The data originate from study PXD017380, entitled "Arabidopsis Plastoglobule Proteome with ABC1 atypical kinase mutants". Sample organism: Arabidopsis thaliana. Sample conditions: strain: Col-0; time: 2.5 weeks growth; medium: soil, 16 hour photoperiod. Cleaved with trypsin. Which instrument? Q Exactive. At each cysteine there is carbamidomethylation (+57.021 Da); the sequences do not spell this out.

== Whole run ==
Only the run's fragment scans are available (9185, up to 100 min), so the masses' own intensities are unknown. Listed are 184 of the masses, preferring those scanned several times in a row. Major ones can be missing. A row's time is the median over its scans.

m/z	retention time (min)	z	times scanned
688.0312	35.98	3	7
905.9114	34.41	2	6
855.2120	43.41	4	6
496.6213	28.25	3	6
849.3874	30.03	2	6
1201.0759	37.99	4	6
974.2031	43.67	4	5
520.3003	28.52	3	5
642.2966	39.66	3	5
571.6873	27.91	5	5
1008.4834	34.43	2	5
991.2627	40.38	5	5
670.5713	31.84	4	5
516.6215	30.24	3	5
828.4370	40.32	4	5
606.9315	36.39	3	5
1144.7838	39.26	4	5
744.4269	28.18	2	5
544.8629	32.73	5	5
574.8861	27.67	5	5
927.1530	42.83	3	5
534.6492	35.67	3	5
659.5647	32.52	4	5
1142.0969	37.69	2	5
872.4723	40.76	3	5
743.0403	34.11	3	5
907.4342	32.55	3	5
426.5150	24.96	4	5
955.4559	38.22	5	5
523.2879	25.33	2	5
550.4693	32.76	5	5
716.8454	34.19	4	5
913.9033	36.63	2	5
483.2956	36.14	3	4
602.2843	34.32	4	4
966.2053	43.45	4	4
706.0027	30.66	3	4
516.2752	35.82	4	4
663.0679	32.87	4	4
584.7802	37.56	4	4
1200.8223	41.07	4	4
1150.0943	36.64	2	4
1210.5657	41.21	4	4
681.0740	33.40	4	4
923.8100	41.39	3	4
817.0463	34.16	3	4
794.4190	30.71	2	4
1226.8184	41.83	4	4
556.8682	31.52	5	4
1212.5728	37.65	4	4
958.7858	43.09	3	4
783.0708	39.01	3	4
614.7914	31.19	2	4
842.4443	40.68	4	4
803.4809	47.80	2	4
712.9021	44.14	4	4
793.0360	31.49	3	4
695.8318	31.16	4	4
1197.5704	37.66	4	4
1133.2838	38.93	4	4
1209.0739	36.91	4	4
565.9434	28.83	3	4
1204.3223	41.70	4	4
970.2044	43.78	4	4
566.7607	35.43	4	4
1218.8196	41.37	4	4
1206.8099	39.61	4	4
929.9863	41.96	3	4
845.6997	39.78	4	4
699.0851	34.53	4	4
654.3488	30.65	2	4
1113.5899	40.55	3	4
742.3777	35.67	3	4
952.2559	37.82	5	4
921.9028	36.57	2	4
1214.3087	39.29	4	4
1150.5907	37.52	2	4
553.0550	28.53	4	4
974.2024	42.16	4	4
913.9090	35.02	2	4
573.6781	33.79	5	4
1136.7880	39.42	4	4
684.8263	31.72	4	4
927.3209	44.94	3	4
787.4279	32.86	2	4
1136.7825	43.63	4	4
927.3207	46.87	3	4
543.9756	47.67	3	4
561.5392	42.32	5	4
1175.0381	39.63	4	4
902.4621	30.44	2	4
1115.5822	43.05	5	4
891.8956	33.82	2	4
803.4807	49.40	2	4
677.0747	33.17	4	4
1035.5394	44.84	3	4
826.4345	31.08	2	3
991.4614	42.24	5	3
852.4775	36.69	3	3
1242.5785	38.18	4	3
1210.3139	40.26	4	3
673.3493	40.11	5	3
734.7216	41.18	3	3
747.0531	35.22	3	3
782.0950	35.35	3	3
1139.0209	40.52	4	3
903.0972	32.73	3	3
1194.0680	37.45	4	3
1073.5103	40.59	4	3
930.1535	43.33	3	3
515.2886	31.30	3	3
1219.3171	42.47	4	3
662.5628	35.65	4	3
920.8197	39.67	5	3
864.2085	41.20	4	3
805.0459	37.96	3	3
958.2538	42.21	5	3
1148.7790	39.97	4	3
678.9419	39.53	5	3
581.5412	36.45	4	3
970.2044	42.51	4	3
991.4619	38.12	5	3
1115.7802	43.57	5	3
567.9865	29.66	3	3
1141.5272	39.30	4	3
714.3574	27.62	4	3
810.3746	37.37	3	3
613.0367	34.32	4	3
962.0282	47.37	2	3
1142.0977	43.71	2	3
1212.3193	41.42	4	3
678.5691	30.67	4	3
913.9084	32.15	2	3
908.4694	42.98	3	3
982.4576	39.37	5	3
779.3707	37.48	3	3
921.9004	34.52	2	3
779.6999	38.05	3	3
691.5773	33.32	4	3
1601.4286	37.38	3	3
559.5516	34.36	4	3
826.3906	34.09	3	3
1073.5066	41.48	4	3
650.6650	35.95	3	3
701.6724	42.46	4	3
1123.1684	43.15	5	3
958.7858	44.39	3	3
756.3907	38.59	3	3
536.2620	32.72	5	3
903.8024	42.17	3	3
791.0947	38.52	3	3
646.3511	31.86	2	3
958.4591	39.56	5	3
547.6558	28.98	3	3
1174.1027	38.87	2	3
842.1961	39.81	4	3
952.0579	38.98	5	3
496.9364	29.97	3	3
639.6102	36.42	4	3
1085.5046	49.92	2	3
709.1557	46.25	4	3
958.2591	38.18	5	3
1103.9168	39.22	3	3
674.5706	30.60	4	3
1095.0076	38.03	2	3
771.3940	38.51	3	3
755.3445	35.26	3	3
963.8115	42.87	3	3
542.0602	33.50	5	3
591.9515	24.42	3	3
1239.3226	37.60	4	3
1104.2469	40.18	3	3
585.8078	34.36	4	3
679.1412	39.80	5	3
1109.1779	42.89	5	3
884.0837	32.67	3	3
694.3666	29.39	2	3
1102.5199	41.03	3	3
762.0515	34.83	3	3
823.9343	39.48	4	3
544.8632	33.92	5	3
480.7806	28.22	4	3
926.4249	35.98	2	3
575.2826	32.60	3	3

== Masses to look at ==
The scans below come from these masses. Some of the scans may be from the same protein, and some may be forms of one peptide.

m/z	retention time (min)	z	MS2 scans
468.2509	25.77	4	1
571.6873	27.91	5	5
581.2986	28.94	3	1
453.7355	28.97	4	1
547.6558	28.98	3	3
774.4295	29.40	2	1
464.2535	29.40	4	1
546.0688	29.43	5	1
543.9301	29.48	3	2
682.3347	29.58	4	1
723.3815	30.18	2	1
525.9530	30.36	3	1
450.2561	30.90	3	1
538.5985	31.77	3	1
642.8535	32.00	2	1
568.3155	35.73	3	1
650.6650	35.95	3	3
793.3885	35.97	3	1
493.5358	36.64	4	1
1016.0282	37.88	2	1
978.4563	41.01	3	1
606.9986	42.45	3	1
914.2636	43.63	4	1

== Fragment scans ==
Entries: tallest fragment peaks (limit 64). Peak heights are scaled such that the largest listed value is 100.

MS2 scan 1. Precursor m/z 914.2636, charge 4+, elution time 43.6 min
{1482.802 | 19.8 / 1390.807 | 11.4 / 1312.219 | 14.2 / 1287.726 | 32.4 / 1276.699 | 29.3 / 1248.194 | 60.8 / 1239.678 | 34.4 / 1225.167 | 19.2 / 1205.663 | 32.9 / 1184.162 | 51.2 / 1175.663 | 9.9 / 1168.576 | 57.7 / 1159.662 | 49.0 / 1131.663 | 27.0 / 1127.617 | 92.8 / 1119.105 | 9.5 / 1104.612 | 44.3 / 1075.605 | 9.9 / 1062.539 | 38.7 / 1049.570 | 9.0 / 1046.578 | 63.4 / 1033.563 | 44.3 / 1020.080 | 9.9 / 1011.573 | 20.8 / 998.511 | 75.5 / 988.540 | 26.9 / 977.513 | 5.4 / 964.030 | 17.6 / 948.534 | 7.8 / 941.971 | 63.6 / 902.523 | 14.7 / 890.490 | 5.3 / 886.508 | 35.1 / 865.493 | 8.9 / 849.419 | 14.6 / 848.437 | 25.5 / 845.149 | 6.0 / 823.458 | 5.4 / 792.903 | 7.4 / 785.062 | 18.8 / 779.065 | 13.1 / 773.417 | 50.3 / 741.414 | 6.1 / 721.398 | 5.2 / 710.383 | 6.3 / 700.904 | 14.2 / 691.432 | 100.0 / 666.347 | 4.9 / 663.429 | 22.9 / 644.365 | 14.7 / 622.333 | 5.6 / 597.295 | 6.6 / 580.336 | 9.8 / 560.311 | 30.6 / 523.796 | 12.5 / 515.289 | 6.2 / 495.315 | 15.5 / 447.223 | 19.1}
Top candidate: AGRPIPVPNSGIQISQLGHVKDLATAFLNVLGNEK (99%)
Annotation:
447.223	y4
495.315	b5
515.289	b11-NH3^2+
523.796	b11^2+
560.311	y5
580.336	b12^2+
644.365	b13^2+
691.432	b7
700.904	b14^2+
773.417	y7
886.508	y8
902.523	b9
988.540	y28^3+
1011.573	b20^2+
1020.080	y19^2+
1033.563	y9
1046.578	b11
1075.605	b21^2+
1104.612	y10
1119.105	y21-NH3^2+
1127.617	y21^2+
1131.663	a12
1159.662	b12
1175.663	y22-NH3^2+
1184.162	y22^2+
1205.663	y11
1239.678	y23-NH3^2+
1248.194	y23^2+
1276.699	y12
1287.726	b13

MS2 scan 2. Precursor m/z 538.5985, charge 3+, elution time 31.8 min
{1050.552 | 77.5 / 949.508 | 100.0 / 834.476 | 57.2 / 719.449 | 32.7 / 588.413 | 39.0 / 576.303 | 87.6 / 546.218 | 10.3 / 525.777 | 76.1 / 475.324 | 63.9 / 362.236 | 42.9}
Top candidate: EADFTTDDMILSKK (99%)
Annotation:
475.324	y4
525.777	y9^2+
546.218	b5-H2O
576.303	y10^2+
588.413	y5
719.449	y6
834.476	y7
949.508	y8
1050.552	y9

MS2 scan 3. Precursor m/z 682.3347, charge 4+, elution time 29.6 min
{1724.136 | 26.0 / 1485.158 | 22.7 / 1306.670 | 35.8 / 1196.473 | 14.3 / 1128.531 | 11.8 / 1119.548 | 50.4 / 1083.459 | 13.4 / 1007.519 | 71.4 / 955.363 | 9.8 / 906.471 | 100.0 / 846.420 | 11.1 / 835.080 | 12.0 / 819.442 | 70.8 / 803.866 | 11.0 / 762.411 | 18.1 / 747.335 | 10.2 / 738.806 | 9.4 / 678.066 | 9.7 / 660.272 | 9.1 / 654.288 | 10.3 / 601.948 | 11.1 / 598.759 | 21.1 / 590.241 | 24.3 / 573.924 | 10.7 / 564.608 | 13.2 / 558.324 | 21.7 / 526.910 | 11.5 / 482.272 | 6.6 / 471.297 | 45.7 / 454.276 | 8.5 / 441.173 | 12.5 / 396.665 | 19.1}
Top candidate: SHSEVHDESGNKIGEITSGGFSPNLK (90%)
Annotation:
396.665	b7^2+
441.173	b4
454.276	y4-NH3
471.297	y4
558.324	y5
590.241	b11^2+
654.288	b12^2+
678.066	parent-NH3^4+
762.411	y7
803.866	b15^2+
819.442	y8
906.471	y9
1007.519	y10
1128.531	b22^2+
1306.670	y13

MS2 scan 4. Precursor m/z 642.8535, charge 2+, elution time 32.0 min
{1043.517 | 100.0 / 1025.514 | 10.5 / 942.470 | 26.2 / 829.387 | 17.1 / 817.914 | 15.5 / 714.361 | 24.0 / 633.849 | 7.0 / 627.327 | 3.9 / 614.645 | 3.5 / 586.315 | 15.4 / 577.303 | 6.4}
Top candidate: IKTLDSGFFTR (99%)
Annotation:
577.303	y10-H2O^2+
586.315	y10^2+
627.327	y5
633.849	parent-H2O^2+
714.361	y6
829.387	y7
942.470	y8
1025.514	y9-H2O
1043.517	y9

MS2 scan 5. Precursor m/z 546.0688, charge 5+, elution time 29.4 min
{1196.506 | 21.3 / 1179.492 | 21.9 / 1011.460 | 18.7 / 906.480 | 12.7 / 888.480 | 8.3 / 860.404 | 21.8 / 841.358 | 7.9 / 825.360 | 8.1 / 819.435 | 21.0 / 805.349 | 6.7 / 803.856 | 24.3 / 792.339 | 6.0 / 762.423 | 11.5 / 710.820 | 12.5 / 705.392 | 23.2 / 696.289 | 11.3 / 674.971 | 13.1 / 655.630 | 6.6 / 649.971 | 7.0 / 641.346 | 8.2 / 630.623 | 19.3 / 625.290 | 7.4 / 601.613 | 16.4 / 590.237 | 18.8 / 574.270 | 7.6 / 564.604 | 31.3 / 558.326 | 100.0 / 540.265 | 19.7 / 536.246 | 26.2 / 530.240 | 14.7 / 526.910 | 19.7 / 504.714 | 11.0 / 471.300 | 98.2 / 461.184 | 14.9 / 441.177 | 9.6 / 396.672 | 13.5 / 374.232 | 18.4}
Same neutral mass as scan 3, in a different charge state and at about the same time. The peaks in common include that scan's b7^2+, b11^2+, b15^2+, y4, y5, y7, y8 and y9.
Top candidate: SHSEVHDESGNKIGEITSGGFSPNLK (99%)
Annotation:
396.672	b7^2+
441.177	b4
461.184	b8^2+
471.300	y4
504.714	b9^2+
536.246	b15^3+
558.326	y5
590.237	b11^2+
655.630	b19^3+
705.392	y6
710.820	b13^2+
762.423	y7
792.339	b7
803.856	b15^2+
819.435	y8
860.404	b16^2+
906.480	y9
1011.460	b20^2+

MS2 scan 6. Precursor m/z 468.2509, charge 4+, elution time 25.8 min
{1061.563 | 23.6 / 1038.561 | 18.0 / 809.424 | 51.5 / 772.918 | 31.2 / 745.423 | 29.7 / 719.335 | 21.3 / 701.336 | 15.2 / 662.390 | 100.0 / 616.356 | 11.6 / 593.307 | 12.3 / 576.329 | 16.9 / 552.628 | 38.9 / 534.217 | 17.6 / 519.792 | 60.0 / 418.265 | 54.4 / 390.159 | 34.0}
Top candidate: GKPYEGSITKM[Oxidation]PFVATK (90%)
Annotation:
418.265	y4
519.792	y9^2+
534.217	internal PYEGS
576.329	y10^2+
662.390	y6
701.336	b7-H2O
719.335	b7
745.423	y7-CH4SO
809.424	y7
1038.561	y9
1061.563	b10

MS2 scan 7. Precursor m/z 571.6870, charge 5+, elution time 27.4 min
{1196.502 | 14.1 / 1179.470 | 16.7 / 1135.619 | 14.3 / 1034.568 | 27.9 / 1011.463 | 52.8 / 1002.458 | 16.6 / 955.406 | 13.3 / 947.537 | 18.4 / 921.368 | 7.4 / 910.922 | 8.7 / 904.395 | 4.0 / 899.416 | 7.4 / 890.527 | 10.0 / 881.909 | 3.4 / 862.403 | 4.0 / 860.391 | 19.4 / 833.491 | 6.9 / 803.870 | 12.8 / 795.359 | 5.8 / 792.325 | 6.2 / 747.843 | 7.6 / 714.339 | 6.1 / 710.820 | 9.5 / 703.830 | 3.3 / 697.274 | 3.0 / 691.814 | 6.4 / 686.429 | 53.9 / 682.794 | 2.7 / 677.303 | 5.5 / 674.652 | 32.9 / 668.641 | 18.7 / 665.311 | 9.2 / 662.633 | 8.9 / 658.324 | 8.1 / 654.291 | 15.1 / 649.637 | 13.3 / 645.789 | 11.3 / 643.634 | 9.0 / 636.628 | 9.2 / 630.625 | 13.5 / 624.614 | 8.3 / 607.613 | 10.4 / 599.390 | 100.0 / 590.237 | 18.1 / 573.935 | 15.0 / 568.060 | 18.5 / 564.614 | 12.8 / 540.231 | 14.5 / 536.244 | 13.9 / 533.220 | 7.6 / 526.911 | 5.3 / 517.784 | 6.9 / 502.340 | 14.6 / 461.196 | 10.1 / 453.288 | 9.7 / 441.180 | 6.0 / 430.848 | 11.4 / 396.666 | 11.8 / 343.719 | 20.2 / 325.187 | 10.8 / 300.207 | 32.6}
Against scan 3, the neutral mass is about 128.09 Da heavier. The peaks in common include that scan's b4, b7^2+, b11^2+, b12^2+ and b15^2+. Shifted by that mass: scan 3's y4 to 599.390 (y5 here), y5 to 686.429 (y6 here), y8 to 947.537 (y9 here), y9 to 1034.568 (y10 here), y10 to 1135.619 (y11 here).
Top candidate: SHSEVHDESGNKIGEITSGGFSPNLKK (99%)
Annotation:
325.187	internal PNL
343.719	y6^2+
396.666	b7^2+
441.180	b4
453.288	internal PNLK
461.196	b8^2+
502.340	y4
517.784	y10^2+
533.220	b10^2+
536.244	b15^3+
540.231	b5
573.935	b16^3+
590.237	b11^2+
599.390	y5
607.613	b17^3+
636.628	b18^3+
654.291	b12^2+
674.652	b20^3+
677.303	b6
686.429	y6
710.820	b13^2+
792.325	b7
795.359	b15-NH3^2+
803.870	b15^2+
833.491	y7
860.391	b16^2+
890.527	y8
910.922	b17^2+
921.368	b8
947.537	y9
1002.458	b20-H2O^2+
1011.463	b20^2+
1034.568	y10
1135.619	y11
1179.470	b11

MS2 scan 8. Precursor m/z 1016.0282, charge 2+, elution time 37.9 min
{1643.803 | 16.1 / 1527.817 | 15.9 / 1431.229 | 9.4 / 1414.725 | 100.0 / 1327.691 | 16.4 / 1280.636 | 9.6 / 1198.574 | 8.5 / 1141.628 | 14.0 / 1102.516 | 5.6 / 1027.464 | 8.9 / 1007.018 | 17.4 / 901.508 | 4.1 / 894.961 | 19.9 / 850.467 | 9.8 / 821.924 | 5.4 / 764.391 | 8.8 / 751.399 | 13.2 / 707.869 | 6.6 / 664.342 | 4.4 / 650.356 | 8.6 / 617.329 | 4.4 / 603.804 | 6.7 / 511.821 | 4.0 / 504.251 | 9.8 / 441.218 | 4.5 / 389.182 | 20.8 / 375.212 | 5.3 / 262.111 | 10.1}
Top candidate: EIFNISGEKYVTFDGLAK (99%)
Annotation:
504.251	b4
617.329	b5
650.356	y6
664.342	y12^2+
707.869	y13^2+
751.399	y7
764.391	y14^2+
850.467	y8
894.961	y16^2+
1007.018	parent-H2O^2+
1141.628	y10
1280.636	b11
1327.691	y12
1414.725	y13
1527.817	y14
1643.803	b14

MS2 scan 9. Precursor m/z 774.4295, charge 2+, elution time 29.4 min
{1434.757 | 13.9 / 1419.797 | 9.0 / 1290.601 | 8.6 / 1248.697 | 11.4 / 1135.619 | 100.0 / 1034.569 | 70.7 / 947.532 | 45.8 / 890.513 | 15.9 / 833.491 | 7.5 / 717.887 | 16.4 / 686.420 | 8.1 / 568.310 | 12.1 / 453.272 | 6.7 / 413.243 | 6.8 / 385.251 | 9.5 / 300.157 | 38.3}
Relative to scan 7, this peptide measures about 1306.55 Da lighter. Recurring here: scan 7's y6, y7, y8, y9, y10 and y11.
Top candidate: IGEITSGGFSPNLKK (99%)
Annotation:
300.157	b3
413.243	b4
568.310	y11^2+
686.420	y6
717.887	y14^2+
833.491	y7
890.513	y8
947.532	y9
1034.569	y10
1135.619	y11
1248.697	y12
1434.757	y14

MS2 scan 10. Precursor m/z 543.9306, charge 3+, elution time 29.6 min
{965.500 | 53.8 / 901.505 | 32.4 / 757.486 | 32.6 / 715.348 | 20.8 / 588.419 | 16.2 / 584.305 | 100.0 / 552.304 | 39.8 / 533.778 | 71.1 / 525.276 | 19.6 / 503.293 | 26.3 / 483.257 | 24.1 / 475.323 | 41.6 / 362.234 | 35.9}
Against scan 2, the neutral mass is about 16.00 Da heavier. Shared peaks include that scan's y4 and y5. Shifted by that mass, divided by the ion's charge: that scan's y8 to 965.500, y9^2+ to 533.778, y10^2+ to 584.305.
Top candidate: EADFTTDDM[Oxidation]ILSKK (99%)
Annotation:
362.234	y3
475.323	y4
483.257	y8^2+
533.778	y9^2+
552.304	y10-CH4SO^2+
584.305	y10^2+
588.419	y5
715.348	y12^2+
901.505	y8-CH4SO
965.500	y8

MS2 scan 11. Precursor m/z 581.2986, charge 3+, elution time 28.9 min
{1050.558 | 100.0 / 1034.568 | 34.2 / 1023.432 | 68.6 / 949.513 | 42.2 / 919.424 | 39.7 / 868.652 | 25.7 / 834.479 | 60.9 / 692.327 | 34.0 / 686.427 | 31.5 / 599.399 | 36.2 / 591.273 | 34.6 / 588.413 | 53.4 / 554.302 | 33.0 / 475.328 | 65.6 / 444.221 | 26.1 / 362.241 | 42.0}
Relative to scan 2, the neutral mass is about 128.10 Da heavier. Shared peaks include scan 2's y4, y5, y7, y8 and y9.
Top candidate: KEADFTTDDMILSKK (99%)
Annotation:
362.241	y3
475.328	y4
588.413	y5
591.273	b5
692.327	b6
834.479	y7
949.513	y8
1023.432	b9
1050.558	y9

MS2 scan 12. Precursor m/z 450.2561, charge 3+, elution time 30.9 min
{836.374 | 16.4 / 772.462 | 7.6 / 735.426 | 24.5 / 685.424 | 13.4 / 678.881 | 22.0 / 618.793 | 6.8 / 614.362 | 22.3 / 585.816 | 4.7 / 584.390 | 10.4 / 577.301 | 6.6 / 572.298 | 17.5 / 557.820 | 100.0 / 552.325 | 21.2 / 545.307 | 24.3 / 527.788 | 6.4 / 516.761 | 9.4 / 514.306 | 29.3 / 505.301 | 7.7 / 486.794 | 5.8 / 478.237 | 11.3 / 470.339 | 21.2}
Top candidate: SKFDVSTNPLLK (90%)
Annotation:
470.339	y4
478.237	b4
577.301	b5
584.390	y5
685.424	y6
772.462	y7

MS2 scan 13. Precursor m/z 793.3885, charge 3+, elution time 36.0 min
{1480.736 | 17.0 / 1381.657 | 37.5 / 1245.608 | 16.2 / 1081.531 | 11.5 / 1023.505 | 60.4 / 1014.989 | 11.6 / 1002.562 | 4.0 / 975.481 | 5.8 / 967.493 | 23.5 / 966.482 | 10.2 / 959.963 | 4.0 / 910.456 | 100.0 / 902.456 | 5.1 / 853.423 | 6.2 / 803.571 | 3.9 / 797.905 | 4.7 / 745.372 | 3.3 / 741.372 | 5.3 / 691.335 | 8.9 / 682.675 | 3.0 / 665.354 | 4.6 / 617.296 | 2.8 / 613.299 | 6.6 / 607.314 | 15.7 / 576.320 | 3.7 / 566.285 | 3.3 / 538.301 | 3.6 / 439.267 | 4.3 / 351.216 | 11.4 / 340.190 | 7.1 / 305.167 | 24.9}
Top candidate: AGGFPEPEIVHYNPKEFDFGK (90%)
Annotation:
340.190	internal PEI
566.285	internal PEPEI
576.320	internal PEIVH
613.299	y5
617.296	internal PKEFD
665.354	internal PEPEIV
691.335	y11^2+
910.456	y15^2+
967.493	y8
1014.989	y17-NH3^2+
1023.505	y17^2+
1081.531	y9
1381.657	y11
1480.736	y12

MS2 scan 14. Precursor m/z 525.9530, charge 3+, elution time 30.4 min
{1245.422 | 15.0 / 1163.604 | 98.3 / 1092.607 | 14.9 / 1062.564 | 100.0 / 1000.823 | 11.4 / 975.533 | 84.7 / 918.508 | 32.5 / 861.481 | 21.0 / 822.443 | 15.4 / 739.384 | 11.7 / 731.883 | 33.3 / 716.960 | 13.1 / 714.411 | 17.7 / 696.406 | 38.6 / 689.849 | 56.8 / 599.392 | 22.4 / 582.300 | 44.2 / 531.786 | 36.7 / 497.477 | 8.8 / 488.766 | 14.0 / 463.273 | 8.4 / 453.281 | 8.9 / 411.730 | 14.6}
Relative to scan 9, the neutral mass is about 27.99 Da heavier. Moved by the same mass: that scan's y6 to 714.411, y7 to 861.481, y8 to 918.508, y9 to 975.533, y10 to 1062.564.
Top candidate: IGEITSGGFS[Formyl]PNLKK (90%)
Annotation:
453.281	internal PNLK
531.786	y10^2+
582.300	y11^2+
599.392	y5
696.406	y6-H2O
714.411	y6
731.883	y14^2+
861.481	y7
918.508	y8
975.533	y9
1062.564	y10
1163.604	y11

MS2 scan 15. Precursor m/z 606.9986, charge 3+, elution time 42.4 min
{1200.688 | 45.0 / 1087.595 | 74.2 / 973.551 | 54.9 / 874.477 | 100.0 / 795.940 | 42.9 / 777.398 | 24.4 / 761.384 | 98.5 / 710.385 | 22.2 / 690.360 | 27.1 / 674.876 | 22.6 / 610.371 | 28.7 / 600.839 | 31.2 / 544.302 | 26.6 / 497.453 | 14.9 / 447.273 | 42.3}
Top candidate: DLATAFLNVLGNEKASR (90%)
Annotation:
544.302	y10^2+
600.839	y11^2+
761.384	y7
795.940	y15^2+
874.477	y8
973.551	y9
1087.595	y10
1200.688	y11

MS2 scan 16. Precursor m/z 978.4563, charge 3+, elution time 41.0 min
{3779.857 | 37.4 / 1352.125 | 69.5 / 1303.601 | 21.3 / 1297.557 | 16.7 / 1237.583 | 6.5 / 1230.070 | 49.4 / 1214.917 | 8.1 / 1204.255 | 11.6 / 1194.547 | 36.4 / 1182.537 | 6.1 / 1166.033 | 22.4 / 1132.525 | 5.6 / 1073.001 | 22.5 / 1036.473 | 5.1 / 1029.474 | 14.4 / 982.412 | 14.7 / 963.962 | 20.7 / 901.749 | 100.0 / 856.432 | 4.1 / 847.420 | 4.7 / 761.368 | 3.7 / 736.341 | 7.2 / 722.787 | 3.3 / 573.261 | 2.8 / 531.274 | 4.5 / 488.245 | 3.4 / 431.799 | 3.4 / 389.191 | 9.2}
Top candidate: MVPFAGWSMPIQYKDSIMDSTVNCR (99%)
Annotation:
736.341	y6
901.749	y23^3+
963.962	y16^2+
982.412	y8
1029.474	y17^2+
1073.001	y18^2+
1166.033	y19^2+
1182.537	y10
1194.547	y20^2+
1230.070	y21^2+
1297.557	y11
1303.601	y22^2+
1352.125	y23^2+

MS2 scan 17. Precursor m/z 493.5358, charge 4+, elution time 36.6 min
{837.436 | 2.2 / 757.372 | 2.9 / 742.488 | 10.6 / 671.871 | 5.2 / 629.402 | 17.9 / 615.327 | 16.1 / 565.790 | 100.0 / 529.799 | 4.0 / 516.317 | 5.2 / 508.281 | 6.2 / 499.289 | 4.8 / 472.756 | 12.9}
Top candidate: RRAEGGFLGADVILQQLK (90%)
Annotation:
472.756	b9^2+
499.289	y4-NH3
508.281	b10^2+
516.317	y4
565.790	b11^2+
615.327	b12^2+
629.402	y5
671.871	b13^2+
742.488	y6
757.372	b7-NH3

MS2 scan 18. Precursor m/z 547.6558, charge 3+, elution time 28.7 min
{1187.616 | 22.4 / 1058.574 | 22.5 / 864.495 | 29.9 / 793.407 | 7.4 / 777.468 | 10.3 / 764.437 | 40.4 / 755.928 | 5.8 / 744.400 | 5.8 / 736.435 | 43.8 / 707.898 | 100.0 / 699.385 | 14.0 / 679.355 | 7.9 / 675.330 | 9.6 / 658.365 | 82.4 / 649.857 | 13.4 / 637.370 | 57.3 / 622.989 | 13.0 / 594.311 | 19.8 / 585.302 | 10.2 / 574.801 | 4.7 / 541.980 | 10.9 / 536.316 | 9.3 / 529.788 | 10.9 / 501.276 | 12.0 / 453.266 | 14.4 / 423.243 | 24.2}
Top candidate: ILVKEGHQVTLFTR (99%)
Annotation:
423.243	y3
453.266	b8^2+
501.276	y8^2+
529.788	y9^2+
536.316	y4
541.980	parent-NH3^3+
585.302	y10-H2O^2+
594.311	y10^2+
637.370	y5
649.857	y11-NH3^2+
658.365	y11^2+
699.385	y12-NH3^2+
707.898	y12^2+
736.435	y6
755.928	y13-NH3^2+
764.437	y13^2+
777.468	b7
864.495	y7
1058.574	y9
1187.616	y10

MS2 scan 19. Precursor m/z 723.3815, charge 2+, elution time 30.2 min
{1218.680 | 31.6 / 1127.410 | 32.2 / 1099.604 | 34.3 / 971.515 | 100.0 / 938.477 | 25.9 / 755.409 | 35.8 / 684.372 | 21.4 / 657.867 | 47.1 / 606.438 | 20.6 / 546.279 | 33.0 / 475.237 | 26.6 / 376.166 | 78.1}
Top candidate: MPFVATKYYKPT (90%)
Annotation:
376.166	b3
475.237	b4
546.279	b5
657.867	y11^2+
938.477	b8
971.515	y8

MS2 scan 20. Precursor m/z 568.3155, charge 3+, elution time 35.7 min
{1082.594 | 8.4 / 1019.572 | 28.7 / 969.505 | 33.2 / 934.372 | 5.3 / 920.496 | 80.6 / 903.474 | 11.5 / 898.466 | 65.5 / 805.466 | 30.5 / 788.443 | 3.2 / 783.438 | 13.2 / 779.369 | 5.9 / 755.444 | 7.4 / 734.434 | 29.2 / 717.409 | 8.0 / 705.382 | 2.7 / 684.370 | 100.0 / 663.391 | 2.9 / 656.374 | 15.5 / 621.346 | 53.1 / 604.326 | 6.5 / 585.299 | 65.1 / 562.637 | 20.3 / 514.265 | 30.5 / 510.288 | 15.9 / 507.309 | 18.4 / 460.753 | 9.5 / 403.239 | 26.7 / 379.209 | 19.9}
Top candidate: RIEDAVVDALNKGFR (99%)
Annotation:
379.209	y3
403.239	y7^2+
460.753	y8^2+
507.309	y4
510.288	y9^2+
514.265	b4
562.637	parent-NH3^3+
585.299	b5
604.326	y5-NH3
621.346	y5
656.374	a6
684.370	b6
717.409	y6-NH3
734.434	y6
755.444	a7
783.438	b7
788.443	y7-NH3
805.466	y7
898.466	b8
903.474	y8-NH3
920.496	y8
969.505	b9
1019.572	y9
1082.594	b10

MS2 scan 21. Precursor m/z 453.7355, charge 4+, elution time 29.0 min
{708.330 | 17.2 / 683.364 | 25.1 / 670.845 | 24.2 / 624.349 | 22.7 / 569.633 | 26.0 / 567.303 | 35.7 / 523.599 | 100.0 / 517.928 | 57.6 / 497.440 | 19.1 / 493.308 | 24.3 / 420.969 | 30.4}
Top candidate: DKDLAHIEEHMKAFK (65%); or none of these (35%)
Annotation:
493.308	y4
523.599	y13^3+
624.349	y5
670.845	y11^2+

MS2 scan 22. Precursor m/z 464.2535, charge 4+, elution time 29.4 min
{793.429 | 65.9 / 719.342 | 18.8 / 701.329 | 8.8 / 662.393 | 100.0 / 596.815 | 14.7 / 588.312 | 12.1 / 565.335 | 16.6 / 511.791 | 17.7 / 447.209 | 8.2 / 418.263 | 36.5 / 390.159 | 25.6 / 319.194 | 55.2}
Against scan 6, this peptide measures about 15.99 Da lighter. Recurring here: scan 6's b7, y4 and y6. Shifted by that mass, divided by the ion's charge: scan 6's y7 to 793.429, y9^2+ to 511.791.
Top candidate: GKPYEGSITKMPFVATK (90%)
Annotation:
319.194	y3
418.263	y4
511.791	y9^2+
565.335	y5
596.815	b11^2+
662.393	y6
701.329	b7-H2O
719.342	b7
793.429	y7

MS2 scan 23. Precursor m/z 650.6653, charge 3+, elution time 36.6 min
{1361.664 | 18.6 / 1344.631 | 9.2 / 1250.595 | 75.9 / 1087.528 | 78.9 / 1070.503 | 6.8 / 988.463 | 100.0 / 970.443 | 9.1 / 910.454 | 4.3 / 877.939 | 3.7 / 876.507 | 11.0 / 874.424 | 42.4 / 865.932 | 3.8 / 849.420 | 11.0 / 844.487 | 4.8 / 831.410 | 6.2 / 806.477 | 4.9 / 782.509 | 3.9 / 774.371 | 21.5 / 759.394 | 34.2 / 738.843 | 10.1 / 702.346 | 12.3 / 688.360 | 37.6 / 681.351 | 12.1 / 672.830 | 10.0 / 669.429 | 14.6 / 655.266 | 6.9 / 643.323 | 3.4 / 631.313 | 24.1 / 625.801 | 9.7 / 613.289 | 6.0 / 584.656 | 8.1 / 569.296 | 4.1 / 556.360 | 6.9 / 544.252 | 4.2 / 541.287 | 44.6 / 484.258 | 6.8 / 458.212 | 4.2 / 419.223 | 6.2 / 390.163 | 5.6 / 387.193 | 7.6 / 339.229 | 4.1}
Top candidate: unknown

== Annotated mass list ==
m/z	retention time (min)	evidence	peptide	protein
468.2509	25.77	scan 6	GKPYEGSITKM[Oxidation]PFVATK	GDCST
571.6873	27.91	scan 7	SHSEVHDESGNKIGEITSGGFSPNLKK	GDCST
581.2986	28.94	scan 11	KEADFTTDDMILSKK	CSP41B
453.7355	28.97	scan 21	DKDLAHIEEHMKAFK (uncertain)	GDCST, if the peptide is right
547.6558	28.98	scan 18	ILVKEGHQVTLFTR	CSP41B
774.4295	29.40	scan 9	IGEITSGGFSPNLKK	GDCST
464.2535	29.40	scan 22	GKPYEGSITKMPFVATK	GDCST
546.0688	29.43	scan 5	SHSEVHDESGNKIGEITSGGFSPNLK	GDCST
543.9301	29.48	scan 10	EADFTTDDM[Oxidation]ILSKK	CSP41B
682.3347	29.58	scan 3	SHSEVHDESGNKIGEITSGGFSPNLK	GDCST
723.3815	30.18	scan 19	MPFVATKYYKPT	GDCST
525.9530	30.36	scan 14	IGEITSGGFS[Formyl]PNLKK	GDCST
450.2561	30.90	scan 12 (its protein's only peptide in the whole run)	SKFDVSTNPLLK	SOT17 (rests on one peptide)
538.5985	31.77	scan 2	EADFTTDDMILSKK	CSP41B
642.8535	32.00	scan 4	IKTLDSGFFTR	VDE1
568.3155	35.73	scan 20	RIEDAVVDALNKGFR	IMDH1
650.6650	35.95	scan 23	not assigned	-
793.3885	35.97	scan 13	AGGFPEPEIVHYNPKEFDFGK	CSP41B
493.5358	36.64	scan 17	RRAEGGFLGADVILQQLK	GDCST
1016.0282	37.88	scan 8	EIFNISGEKYVTFDGLAK	CSP41B
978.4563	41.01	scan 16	MVPFAGWSMPIQYKDSIMDSTVNCR	GDCST
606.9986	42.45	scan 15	DLATAFLNVLGNEKASR	CSP41B
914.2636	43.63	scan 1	AGRPIPVPNSGIQISQLGHVKDLATAFLNVLGNEK	CSP41B

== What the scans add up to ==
- Scans 1, 2, 8, 10, 11, 13, 15 and 18: 7 peptides of Chloroplast stem-loop binding protein of 41 kDa b, chloroplastic (CSP41B, Q9SA52). These scans cover residues 72-85, 231-286, 291-311 and 360-374 of its 378 residues.
- Scans 3, 5, 6, 7, 9, 14, 16, 17, 19 and 22: 7 peptides of Aminomethyltransferase, mitochondrial (GDCST, O65396). These scans cover residues 52-76, 301-318, 337-363 and 387-408 of its 408 residues. Scan 21 may belong here too.